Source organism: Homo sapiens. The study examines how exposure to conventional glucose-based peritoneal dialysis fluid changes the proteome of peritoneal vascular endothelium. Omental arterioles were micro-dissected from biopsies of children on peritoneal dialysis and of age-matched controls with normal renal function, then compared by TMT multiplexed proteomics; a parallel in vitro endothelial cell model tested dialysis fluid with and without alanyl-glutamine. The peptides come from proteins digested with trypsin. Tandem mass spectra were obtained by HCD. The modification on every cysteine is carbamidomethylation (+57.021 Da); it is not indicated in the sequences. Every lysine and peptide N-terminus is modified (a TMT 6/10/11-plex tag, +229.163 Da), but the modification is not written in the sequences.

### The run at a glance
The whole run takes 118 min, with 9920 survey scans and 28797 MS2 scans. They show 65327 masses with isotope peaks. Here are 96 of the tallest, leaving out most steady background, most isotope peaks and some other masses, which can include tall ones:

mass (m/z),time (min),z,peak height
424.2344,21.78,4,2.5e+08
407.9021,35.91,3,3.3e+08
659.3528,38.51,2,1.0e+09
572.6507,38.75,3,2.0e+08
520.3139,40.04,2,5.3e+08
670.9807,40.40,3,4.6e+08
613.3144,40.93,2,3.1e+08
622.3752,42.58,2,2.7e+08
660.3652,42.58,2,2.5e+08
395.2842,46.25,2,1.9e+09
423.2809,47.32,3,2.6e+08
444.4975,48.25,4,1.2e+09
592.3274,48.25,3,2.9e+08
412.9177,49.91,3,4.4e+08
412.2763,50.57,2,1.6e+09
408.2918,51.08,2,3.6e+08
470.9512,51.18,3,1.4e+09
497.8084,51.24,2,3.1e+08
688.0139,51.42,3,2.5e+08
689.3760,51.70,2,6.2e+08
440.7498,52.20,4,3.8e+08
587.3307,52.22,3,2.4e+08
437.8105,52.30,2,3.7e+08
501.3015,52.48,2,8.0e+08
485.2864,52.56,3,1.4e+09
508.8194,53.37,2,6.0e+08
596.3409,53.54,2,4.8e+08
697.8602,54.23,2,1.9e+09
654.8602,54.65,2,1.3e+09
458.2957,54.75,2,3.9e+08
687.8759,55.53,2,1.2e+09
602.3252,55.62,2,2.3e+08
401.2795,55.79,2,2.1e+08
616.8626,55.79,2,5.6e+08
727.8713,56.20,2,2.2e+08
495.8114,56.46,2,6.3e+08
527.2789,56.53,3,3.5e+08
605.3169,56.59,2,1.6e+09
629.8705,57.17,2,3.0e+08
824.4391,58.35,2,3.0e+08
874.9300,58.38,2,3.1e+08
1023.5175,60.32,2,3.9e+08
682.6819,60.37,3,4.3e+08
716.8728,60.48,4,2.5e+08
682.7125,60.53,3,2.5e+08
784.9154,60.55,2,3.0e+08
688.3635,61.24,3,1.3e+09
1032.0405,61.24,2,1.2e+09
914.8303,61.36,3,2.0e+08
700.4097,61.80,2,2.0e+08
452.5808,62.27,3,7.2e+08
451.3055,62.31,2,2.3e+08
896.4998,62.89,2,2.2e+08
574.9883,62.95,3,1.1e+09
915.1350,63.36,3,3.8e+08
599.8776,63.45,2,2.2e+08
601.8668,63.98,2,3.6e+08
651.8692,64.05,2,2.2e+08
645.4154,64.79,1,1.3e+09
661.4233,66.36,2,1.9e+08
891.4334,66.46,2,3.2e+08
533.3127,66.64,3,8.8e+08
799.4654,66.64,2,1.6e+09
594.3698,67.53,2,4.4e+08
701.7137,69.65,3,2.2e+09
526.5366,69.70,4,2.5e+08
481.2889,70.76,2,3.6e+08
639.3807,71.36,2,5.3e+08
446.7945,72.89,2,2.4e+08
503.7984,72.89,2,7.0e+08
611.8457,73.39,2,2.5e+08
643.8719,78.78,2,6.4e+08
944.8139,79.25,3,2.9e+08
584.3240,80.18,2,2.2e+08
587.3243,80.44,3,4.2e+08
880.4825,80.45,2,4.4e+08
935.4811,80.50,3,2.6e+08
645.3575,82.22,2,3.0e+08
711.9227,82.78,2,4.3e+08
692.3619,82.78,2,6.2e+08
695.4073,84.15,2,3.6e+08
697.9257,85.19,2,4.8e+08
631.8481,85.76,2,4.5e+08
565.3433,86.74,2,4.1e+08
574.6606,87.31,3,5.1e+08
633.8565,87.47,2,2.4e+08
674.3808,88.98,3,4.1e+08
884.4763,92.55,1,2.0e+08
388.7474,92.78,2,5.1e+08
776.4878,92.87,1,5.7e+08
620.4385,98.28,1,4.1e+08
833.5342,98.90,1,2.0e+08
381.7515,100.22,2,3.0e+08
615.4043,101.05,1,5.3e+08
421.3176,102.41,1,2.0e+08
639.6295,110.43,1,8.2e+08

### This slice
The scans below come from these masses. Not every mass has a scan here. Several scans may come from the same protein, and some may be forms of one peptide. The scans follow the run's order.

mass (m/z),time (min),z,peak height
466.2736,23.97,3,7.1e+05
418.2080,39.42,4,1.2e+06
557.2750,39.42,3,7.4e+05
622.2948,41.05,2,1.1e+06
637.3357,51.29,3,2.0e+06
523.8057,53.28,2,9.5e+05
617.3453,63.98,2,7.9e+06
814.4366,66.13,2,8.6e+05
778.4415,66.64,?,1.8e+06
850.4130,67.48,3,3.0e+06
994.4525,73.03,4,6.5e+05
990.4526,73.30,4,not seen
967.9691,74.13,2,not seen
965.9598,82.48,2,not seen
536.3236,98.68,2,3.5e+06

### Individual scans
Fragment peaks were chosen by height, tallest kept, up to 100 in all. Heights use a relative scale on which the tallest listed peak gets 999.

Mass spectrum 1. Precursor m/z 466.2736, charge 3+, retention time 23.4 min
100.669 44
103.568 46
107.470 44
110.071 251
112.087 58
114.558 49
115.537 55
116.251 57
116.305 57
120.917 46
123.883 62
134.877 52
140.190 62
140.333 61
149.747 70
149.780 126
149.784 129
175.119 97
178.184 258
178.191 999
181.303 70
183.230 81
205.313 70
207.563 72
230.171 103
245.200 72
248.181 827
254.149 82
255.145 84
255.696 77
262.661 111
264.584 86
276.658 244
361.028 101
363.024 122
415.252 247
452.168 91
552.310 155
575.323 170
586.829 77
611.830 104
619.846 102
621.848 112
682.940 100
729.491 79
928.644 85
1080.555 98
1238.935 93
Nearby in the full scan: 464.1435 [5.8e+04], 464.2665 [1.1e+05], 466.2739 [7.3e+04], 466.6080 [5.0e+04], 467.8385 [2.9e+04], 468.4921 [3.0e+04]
First choice: no confident match

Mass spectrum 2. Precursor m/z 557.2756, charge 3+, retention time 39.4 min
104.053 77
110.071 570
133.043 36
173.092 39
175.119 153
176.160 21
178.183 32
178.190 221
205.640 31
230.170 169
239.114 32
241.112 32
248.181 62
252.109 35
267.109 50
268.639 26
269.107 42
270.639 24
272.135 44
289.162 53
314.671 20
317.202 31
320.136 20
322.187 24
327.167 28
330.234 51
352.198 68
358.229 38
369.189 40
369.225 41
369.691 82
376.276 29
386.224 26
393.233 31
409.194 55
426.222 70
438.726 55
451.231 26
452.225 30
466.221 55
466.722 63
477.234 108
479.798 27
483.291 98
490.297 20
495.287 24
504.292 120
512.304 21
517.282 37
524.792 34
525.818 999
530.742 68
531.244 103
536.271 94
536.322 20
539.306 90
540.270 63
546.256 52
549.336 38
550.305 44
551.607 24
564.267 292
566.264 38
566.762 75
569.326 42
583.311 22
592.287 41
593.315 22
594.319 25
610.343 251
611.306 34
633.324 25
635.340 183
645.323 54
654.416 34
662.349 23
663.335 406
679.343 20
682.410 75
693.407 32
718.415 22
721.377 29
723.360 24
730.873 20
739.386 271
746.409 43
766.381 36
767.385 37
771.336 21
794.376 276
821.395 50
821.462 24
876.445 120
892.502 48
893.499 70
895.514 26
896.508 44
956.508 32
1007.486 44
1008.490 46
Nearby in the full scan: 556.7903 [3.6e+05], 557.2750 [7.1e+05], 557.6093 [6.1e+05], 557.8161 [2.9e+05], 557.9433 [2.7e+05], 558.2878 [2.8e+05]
First choice: SCSVMHEALHNR (prob. 99%)
Protein: Immunoglobulin heavy constant gamma 3 (IGHG3, P01860)
Peak identities: 104.053: immonium M | 110.071: immonium H | 133.043: immonium C(cam) | 175.119: y1+ | 230.170: cleaved tag | 239.114: int. HE-CO | 241.112: int. MH-CO | 252.109: int. HN | 267.109: int. HE | 269.107: int. MH | 272.135: y2-NH3+ | 289.162: y2+ | 317.202: b1+ | 322.187: int. ALH | 409.194: y3-NH3+ | 426.222: y3+ | 438.726: y7++ | 451.231: int. HEAL | 466.221: b6++ | 466.722: b6++ isotope | 477.234: b2+ | 530.742: b7++ | 536.271: a3+ | 539.306: y4+ | 546.256: b3-H2O+ | 564.267: b3+ | 566.264: b8++ | 593.315: y5-NH3+ | 610.343: y5+ | 635.340: a4+ | 645.323: b4-H2O+ | 663.335: b4+ | 721.377: y6-H2O+ | 739.386: y6+ | 766.381: a5+ | 794.376: b5+ | 876.445: y7+ | 1007.486: y8+ | 1008.490: y8+ isotope

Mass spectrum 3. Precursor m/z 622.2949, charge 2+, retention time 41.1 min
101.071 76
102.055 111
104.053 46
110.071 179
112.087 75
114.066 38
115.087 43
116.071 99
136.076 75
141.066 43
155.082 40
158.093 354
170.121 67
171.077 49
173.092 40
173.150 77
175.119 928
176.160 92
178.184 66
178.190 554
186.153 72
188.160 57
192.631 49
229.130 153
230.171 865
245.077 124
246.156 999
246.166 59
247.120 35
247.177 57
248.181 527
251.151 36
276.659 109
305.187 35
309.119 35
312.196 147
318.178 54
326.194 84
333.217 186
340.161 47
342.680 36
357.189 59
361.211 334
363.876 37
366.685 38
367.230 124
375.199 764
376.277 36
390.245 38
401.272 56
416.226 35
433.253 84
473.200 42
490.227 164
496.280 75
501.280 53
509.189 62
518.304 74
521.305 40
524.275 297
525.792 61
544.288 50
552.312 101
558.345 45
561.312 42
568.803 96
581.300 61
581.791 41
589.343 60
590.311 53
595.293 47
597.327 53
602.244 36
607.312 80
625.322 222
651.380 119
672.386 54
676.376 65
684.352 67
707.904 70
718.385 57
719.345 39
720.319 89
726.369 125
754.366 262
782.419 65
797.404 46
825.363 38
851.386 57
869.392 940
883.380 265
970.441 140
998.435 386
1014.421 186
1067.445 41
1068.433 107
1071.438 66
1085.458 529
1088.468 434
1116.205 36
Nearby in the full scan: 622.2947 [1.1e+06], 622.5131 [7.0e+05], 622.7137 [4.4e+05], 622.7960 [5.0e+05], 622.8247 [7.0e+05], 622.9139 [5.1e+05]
First choice: MYTEDEAR (prob. 99%)
Protein: Acylphosphatase-2 (ACYP2, P14621)
Peak identities: 102.055: immonium E | 104.053: immonium M | 112.087: immonium R-NH3 | 136.076: immonium Y | 158.093: y1-NH3+ | 175.119: y1+ | 229.130: y2-NH3+ | 230.171: cleaved tag | 245.077: int. ED | 246.156: y2+ | 333.217: a1+ | 357.189: y3-H2O+ | 361.211: b1+ | 375.199: y3+ | 473.200: y4-NH3+ | 490.227: y4+ | 496.280: a2+ | 509.189: int. YTED | 524.275: b2+ | 597.327: a3+ | 602.244: y5-NH3+ | 607.312: b3-H2O+ | 625.322: b3+ | 720.319: y6+ | 726.369: a4+ | 754.366: b4+ | 851.386: b5-H2O+ | 869.392: b5+ | 883.380: y7+ | 970.441: a6+ | 998.435: b6+

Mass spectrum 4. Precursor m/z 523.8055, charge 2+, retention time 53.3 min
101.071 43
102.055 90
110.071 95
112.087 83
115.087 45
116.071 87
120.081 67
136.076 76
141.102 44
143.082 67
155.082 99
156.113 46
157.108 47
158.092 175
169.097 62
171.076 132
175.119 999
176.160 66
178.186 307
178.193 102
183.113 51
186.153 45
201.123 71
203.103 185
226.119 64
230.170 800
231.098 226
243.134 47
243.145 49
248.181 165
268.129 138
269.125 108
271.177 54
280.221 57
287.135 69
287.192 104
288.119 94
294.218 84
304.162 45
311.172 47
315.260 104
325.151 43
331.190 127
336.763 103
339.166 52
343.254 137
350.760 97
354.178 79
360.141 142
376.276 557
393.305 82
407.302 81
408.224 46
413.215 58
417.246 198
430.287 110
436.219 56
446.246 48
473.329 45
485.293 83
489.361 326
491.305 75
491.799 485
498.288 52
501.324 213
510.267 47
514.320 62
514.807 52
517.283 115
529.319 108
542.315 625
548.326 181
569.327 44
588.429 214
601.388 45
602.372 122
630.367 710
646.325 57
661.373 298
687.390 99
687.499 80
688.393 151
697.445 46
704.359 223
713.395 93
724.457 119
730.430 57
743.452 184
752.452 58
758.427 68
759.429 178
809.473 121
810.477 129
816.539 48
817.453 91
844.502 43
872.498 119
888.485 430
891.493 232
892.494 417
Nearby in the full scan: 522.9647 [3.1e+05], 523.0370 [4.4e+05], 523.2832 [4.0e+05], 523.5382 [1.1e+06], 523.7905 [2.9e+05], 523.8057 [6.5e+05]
First choice: ISAEIER (prob. 45%); or LSAEIER (prob. 45%)
Leucine and isoleucine cannot be told apart here.
Protein: Guanine nucleotide-binding protein subunit alpha-14 (GNA14, O95837) (or a close relative)
Peak identities (best match): 102.055: immonium E | 112.087: immonium R-NH3 | 157.108: y1-H2O+ | 158.092: y1-NH3+ | 175.119: y1+ | 230.170: cleaved tag | 287.135: y2-NH3+ | 288.119: int. SAE | 304.162: y2+ | 315.260: a1+ | 343.254: b1+ | 417.246: y3+ | 430.287: b2+ | 473.329: a3+ | 501.324: b3+ | 514.807: precursor-H2O++ | 602.372: a4+ | 630.367: b4+ | 704.359: y6+ | 743.452: b5+ | 844.502: a6+ | 872.498: b6+

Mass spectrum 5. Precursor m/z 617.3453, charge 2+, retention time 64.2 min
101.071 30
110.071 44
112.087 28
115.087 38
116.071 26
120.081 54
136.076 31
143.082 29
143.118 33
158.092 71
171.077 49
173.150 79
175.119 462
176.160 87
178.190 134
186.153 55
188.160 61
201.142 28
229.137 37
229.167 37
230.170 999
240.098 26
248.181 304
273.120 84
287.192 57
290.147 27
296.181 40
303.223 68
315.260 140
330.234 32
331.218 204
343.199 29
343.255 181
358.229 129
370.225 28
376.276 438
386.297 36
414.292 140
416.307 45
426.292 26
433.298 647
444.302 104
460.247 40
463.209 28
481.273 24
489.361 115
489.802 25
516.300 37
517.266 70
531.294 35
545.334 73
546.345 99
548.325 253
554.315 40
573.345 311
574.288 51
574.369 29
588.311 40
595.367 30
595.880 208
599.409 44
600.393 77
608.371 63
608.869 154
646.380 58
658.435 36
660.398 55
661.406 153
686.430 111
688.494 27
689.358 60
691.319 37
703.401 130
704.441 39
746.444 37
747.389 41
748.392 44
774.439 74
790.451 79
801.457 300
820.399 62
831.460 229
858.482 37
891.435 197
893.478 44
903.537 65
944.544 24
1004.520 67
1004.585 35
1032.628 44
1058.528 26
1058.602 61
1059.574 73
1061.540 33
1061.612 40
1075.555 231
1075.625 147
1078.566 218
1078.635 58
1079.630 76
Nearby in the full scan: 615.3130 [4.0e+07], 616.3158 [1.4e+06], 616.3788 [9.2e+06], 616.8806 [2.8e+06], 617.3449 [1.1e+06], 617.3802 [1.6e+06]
First choice: LAMTGAGIDR (prob. 99%)
Protein: Carnitine O-palmitoyltransferase 1, muscle isoform (CPT1B, Q92523)
Peak identities: 112.087: immonium R-NH3 | 158.092: y1-NH3+ | 175.119: y1+ | 230.170: cleaved tag | 273.120: y2-NH3+ | 290.147: y2+ | 315.260: a1+ | 343.255: b1+ | 386.297: a2+ | 414.292: b2+ | 531.294: y5+ | 545.334: b3+ | 588.311: y6+ | 646.380: b4+ | 689.358: y7+ | 703.401: b5+ | 746.444: a6+ | 774.439: b6+ | 820.399: y8+ | 831.460: b7+ | 891.435: y9+ | 944.544: b8+ | 1059.574: b9+

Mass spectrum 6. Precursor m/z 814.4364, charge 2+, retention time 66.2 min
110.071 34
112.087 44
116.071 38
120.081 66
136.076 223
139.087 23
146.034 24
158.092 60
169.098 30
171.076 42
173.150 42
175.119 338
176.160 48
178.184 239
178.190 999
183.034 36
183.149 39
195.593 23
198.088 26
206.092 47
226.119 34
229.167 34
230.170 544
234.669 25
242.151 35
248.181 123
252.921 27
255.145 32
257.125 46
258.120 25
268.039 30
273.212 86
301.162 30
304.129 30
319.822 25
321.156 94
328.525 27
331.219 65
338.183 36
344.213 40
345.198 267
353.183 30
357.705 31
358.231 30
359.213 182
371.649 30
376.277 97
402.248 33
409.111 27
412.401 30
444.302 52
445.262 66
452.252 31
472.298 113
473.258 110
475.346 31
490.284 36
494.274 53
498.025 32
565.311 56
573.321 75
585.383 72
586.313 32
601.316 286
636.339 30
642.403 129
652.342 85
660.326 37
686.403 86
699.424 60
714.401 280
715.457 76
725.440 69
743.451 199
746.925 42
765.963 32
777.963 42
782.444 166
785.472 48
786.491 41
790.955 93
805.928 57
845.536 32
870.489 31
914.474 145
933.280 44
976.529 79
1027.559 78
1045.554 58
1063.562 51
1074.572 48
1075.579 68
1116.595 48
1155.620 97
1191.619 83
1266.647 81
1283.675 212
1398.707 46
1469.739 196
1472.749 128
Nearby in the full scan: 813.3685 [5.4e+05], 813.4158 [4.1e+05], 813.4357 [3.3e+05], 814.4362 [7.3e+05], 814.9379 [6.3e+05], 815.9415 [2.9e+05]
First choice: DQQLVYSAGVYR (prob. 99%)
Protein: Anaphase-promoting complex subunit 2 (ANAPC2, Q9UJX6)
Peak identities: 112.087: immonium R-NH3 | 136.076: immonium Y | 158.092: y1-NH3+ | 175.119: y1+ | 230.170: cleaved tag | 321.156: y2-NH3+ | 338.183: y2+ | 345.198: b1+ | 445.262: a2+ | 473.258: b2+ | 494.274: y4+ | 565.311: y5+ | 573.321: a3+ | 601.316: b3+ | 652.342: y6+ | 686.403: a4+ | 714.401: b4+ | 805.928: precursor-NH3++ | 914.474: y8+ | 976.529: b6+ | 1027.559: y9+ | 1045.554: b7-H2O+ | 1063.562: b7+ | 1116.595: b8-H2O+ | 1155.620: y10+ | 1191.619: b9+ | 1266.647: y11-NH3+ | 1283.675: y11+

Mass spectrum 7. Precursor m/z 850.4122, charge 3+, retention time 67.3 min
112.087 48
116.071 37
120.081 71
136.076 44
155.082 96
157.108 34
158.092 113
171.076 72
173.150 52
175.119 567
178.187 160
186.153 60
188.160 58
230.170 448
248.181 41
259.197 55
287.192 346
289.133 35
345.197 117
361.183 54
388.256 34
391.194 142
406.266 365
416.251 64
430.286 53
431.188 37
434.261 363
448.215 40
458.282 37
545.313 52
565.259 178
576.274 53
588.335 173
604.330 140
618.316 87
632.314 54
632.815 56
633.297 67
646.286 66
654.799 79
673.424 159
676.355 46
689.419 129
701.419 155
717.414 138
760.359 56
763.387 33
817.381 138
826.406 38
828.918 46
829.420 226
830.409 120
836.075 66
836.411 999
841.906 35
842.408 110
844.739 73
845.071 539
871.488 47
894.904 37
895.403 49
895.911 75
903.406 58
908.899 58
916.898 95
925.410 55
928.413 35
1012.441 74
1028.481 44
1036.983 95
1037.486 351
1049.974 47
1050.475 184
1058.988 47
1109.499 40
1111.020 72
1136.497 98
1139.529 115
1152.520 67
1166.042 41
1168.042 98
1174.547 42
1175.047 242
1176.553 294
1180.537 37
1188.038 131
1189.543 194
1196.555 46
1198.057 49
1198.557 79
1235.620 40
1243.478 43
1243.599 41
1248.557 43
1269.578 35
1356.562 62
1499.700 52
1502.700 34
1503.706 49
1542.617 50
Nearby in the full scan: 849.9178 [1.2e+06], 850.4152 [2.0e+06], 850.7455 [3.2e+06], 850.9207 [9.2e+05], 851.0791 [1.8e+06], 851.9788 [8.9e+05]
First choice: not identified

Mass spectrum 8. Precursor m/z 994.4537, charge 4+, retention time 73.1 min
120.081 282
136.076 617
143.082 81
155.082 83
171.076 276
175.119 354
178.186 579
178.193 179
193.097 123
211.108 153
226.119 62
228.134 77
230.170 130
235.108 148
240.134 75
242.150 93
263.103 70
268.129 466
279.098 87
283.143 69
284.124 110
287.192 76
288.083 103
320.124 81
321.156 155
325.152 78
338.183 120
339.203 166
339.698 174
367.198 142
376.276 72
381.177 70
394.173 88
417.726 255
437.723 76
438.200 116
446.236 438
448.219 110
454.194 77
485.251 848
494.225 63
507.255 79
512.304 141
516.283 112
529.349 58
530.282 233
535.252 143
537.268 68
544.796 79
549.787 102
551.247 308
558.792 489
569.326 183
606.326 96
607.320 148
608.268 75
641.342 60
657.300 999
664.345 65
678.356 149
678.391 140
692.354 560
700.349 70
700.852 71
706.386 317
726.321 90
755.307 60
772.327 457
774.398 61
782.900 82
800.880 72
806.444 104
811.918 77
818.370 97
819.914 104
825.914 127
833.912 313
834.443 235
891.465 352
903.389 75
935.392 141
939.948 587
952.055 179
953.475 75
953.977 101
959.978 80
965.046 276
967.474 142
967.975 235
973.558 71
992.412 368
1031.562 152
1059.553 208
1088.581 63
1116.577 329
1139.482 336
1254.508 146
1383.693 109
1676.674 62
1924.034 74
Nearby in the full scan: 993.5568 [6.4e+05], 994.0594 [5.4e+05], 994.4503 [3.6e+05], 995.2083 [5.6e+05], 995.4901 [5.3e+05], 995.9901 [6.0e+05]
First choice: GPQGHQGPAGPP(ox)GP(ox)P(ox)GPP(ox)GP(ox)PGVSGGGYDFGYDGDFYR (prob. 20%); or GPQGHQGPAGPP(ox)GP(ox)P(ox)GP(ox)PGPP(ox)GVSGGGYDFGYDGDFYR (prob. 20%); or GPQGHQGPAGPP(ox)GPP(ox)GP(ox)P(ox)GP(ox)PGVSGGGYDFGYDGDFYR (prob. 20%)
Localization is not certain.
Protein: Collagen alpha-2(I) chain (COL1A2, P08123), if the peptide is right
Peak identities (best match): 120.081: immonium F | 136.076: immonium Y | 143.082: int. P(ox)G-CO | 155.082: int. GP | 171.076: int. P(ox)G | 175.119: y1+ | 211.108: int. PP(ox) | 226.119: int. PQ | 230.170: cleaved tag | 235.108: int. DF-CO | 263.103: int. DF | 268.129: int. GPP(ox) | 279.098: int. YD | 283.143: int. PQG | 284.124: int. P(ox)GP(ox) | 287.192: b1+ | 288.083: int. DGD | 320.124: int. DFG | 321.156: y2-NH3+ | 325.152: int. GPP(ox)G | 338.183: y2+ | 367.198: int. P(ox)PGV | 381.177: int. PP(ox)GP(ox) | 417.726: b6++ | 437.723: b7-NH3++ | 438.200: int. P(ox)GPP(ox)G | 446.236: b7++ | 454.194: int. P(ox)GP(ox)P(ox)G | 485.251: y3+ | 494.225: int. PP(ox)GP(ox)P(ox) | 512.304: b3+ | 530.282: b9++ | 535.252: int. PP(ox)GP(ox)PG | 537.268: int. P(ox)GP(ox)PGV | 549.787: b10-H2O++ | 551.247: int. PP(ox)GP(ox)P(ox)G | 558.792: b10++ | 569.326: b4+ | 607.320: b11++ | 657.300: y5+ | 678.391: a5+ | 692.354: b13++ | 706.386: b5+ | 755.307: y6-NH3+ | 772.327: y6+ | 806.444: a6+ | 833.912: b16++ | 834.443: b6+ | 891.465: b7+ | 935.392: y7+ | 967.474: b19++ | 967.975: b19++ isotope | 992.412: y8+ | 1031.562: a9+ | 1059.553: b9+ | 1088.581: a10+ | 1116.577: b10+ | 1139.482: y9+ | 1254.508: y10+ | 1383.693: b13+

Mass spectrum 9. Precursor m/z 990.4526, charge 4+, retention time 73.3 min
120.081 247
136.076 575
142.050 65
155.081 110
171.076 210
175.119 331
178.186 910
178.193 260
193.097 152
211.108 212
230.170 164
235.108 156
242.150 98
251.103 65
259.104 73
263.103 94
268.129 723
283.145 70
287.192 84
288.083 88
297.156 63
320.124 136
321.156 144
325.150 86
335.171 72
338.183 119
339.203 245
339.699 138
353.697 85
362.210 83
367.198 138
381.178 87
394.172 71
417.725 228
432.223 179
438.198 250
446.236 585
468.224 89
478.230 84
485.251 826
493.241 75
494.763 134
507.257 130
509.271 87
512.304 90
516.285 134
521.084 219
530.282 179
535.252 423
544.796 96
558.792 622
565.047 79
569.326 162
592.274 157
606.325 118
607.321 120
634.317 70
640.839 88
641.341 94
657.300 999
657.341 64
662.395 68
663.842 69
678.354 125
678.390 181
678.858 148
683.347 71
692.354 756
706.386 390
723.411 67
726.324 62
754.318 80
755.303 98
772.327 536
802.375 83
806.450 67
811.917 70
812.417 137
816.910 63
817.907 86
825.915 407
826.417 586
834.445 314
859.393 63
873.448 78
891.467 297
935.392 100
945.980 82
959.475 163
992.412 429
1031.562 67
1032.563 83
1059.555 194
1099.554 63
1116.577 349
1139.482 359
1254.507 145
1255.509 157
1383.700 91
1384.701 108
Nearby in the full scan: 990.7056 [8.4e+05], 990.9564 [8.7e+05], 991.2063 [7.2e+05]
First choice: GPQGHQGPAGPP(ox)GPP(ox)GPP(ox)GP(ox)PGVSGGGYDFGYDGDFYR (prob. 35%); or GPQGHQGPAGPP(ox)GPP(ox)GP(ox)PGPP(ox)GVSGGGYDFGYDGDFYR (prob. 35%)
Localization is not certain.
Protein: Collagen alpha-2(I) chain (COL1A2, P08123), if the peptide is right
Peak identities (best match): 120.081: immonium F | 136.076: immonium Y | 155.081: int. GP | 171.076: int. P(ox)G | 175.119: y1+ | 211.108: int. PP(ox) | 230.170: cleaved tag | 235.108: int. DF-CO | 259.104: int. SGGG | 263.103: int. DF | 268.129: int. GPP(ox) | 287.192: b1+ | 288.083: int. DGD | 320.124: int. DFG | 321.156: y2-NH3+ | 325.150: int. GPP(ox)G | 338.183: y2+ | 353.697: b5++ | 367.198: int. P(ox)PGV | 381.178: int. P(ox)GPP(ox) | 417.725: b6++ | 438.198: int. P(ox)GPP(ox)G | 446.236: b7++ | 468.224: y3-NH3+ | 478.230: int. PP(ox)GPP(ox) | 485.251: y3+ | 493.241: int. PAGPP(ox)G | 494.763: b8++ | 512.304: b3+ | 530.282: b9++ | 535.252: int. PP(ox)GPP(ox)G | 558.792: b10++ | 569.326: b4+ | 607.321: b11++ | 657.300: y5+ | 663.842: b12++ | 678.390: a5+ | 683.347: b13-H2O++ | 692.354: b13++ | 706.386: b5+ | 754.318: y6-H2O+ | 755.303: y6-NH3+ | 772.327: y6+ | 806.450: a6+ | 816.910: b16-H2O++ | 825.915: b16++ | 826.417: b16++ isotope | 834.445: b6+ | 873.448: b7-H2O+ | 891.467: b7+ | 935.392: y7+ | 959.475: b19++ | 992.412: y8+ | 1031.562: a9+ | 1032.563: a9+ isotope | 1059.555: b9+ | 1099.554: b10-NH3+ | 1116.577: b10+ | 1139.482: y9+ | 1254.507: y10+ | 1255.509: y10+ isotope | 1383.700: b13+ | 1384.701: b13+ isotope

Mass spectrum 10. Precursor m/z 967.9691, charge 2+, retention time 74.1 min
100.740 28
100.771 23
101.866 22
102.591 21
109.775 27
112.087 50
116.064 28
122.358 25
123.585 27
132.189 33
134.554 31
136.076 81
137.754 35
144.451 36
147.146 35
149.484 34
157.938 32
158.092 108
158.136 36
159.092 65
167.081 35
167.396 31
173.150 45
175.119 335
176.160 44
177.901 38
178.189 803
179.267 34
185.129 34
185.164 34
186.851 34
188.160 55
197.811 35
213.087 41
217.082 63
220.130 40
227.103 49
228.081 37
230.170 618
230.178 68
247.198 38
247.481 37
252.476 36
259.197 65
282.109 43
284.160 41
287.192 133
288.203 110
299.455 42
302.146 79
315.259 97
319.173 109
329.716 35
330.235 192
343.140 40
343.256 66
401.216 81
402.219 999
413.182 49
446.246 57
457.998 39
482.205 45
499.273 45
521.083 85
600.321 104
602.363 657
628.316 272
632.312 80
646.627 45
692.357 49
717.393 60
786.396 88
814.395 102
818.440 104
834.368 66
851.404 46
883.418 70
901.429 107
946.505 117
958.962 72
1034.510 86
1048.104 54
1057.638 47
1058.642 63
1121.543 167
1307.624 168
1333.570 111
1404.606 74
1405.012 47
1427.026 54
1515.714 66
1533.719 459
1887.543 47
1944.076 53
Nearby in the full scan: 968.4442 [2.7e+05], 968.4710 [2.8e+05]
First choice: GDPEWSSETDALVGSR (prob. 99%)
Protein: Transmembrane protein 179B (TMEM179B, Q7Z7N9)
Peak identities: 112.087: immonium R-NH3 | 158.092: y1-NH3+ | 159.092: immonium W | 175.119: y1+ | 185.129: int. AL | 213.087: int. DP | 217.082: int. SE | 227.103: int. PE | 230.170: cleaved tag | 259.197: a1+ | 287.192: b1+ | 302.146: y3-NH3+ | 319.173: y3+ | 401.216: y4-NH3+ | 402.219: b2+ | 413.182: int. PEW | 499.273: b3+ | 600.321: a4+ | 602.363: y6+ | 628.316: b4+ | 717.393: y7+ | 786.396: a5+ | 814.395: b5+ | 818.440: y8+ | 883.418: b6-H2O+ | 901.429: b6+ | 958.962: precursor-H2O++ | 1034.510: y10+ | 1121.543: y11+ | 1307.624: y12+ | 1333.570: b10+ | 1404.606: b11+ | 1515.714: y14-H2O+ | 1533.719: y14+

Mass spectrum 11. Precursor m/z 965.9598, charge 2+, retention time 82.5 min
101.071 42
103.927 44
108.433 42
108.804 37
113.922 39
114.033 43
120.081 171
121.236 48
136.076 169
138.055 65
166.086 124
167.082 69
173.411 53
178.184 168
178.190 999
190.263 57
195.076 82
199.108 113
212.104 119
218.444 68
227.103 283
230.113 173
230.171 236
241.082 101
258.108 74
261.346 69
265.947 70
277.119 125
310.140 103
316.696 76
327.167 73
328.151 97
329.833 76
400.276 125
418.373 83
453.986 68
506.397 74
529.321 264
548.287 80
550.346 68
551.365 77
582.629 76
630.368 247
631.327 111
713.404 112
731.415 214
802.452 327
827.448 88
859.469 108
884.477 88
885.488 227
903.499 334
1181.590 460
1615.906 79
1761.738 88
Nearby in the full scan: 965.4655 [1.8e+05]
First choice: GLETTATYDPETQEF (prob. 99%)
Protein: Peroxisomal acyl-coenzyme A oxidase 1 (ACOX1, Q15067)
Peak identities: 101.071: immonium Q | 120.081: immonium F | 136.076: immonium Y | 166.086: y1+ | 230.171: cleaved tag | 277.119: y2-H2O+ | 310.140: int. PET-H2O | 328.151: int. PET | 400.276: b2+ | 529.321: b3+ | 630.368: b4+ | 713.404: b5-H2O+ | 731.415: b5+ | 802.452: b6+ | 885.488: b7-H2O+ | 903.499: b7+ | 1181.590: b9+

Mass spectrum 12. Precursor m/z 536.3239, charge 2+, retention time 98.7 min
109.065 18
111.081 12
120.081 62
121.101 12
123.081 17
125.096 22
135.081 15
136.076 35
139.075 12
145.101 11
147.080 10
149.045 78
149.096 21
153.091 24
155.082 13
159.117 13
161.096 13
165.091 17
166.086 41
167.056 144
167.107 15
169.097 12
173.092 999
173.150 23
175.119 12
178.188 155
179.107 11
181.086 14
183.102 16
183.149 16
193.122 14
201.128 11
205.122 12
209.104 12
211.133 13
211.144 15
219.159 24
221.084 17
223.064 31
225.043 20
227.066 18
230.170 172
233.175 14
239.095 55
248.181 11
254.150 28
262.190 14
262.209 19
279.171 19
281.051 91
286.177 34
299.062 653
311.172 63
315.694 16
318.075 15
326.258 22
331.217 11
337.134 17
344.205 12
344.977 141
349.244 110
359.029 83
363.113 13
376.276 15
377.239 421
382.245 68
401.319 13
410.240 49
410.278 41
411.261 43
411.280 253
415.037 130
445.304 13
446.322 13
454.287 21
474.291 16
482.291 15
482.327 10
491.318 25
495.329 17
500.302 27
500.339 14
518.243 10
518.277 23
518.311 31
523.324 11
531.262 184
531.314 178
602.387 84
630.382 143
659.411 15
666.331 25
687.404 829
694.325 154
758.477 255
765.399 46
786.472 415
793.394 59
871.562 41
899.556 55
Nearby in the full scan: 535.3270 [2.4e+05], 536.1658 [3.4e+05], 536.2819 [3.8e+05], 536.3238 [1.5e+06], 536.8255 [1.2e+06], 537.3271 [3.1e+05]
First choice: FPGVGVLPG (prob. 99%)
Protein: Elastin (ELN, P15502)
Peak identities: 120.081: immonium F | 155.082: y2-H2O+ | 173.092: y2+ | 183.149: int. LP-CO | 211.144: int. LP | 230.170: cleaved tag | 254.150: int. PGV | 286.177: y3+ | 311.172: int. PGVG | 349.244: a1+ | 377.239: b1+ | 410.240: int. PGVGV | 474.291: b2+ | 523.324: int. PGVGVL | 531.314: b3+ | 602.387: a4+ | 630.382: b4+ | 659.411: a5+ | 687.404: b5+ | 758.477: a6+ | 786.472: b6+ | 871.562: a7+ | 899.556: b7+

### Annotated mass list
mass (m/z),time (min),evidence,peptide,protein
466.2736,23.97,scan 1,unknown,-
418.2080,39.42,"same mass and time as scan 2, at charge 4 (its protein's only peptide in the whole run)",SCSVMHEALHNR,IGHG3 (rests on one peptide)
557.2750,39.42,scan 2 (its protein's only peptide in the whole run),SCSVMHEALHNR,IGHG3 (rests on one peptide)
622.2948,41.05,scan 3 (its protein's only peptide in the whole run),MYTEDEAR,ACYP2 (rests on one peptide)
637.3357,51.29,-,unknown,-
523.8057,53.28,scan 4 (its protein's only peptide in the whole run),ISAEIER (I or L uncertain),GNA14 (or a close relative) (rests on one peptide)
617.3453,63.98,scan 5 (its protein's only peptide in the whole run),LAMTGAGIDR,CPT1B (rests on one peptide)
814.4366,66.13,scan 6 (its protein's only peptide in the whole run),DQQLVYSAGVYR,ANAPC2 (rests on one peptide)
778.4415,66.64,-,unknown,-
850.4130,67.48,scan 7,unknown,-
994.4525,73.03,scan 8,GPQGHQGPAGPP(ox)GP(ox)P(ox)GPP(ox)GP(ox)PGVSGGGYDFGYDGDFYR (only a guess),"COL1A2, if the peptide is right"
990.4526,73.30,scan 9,GPQGHQGPAGPP(ox)GPP(ox)GPP(ox)GP(ox)PGVSGGGYDFGYDGDFYR (only a guess),"COL1A2, if the peptide is right"
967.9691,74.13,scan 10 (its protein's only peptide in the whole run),GDPEWSSETDALVGSR,TMEM179B (rests on one peptide)
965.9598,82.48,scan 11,GLETTATYDPETQEF,ACOX1
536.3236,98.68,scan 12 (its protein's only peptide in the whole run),FPGVGVLPG,ELN (rests on one peptide)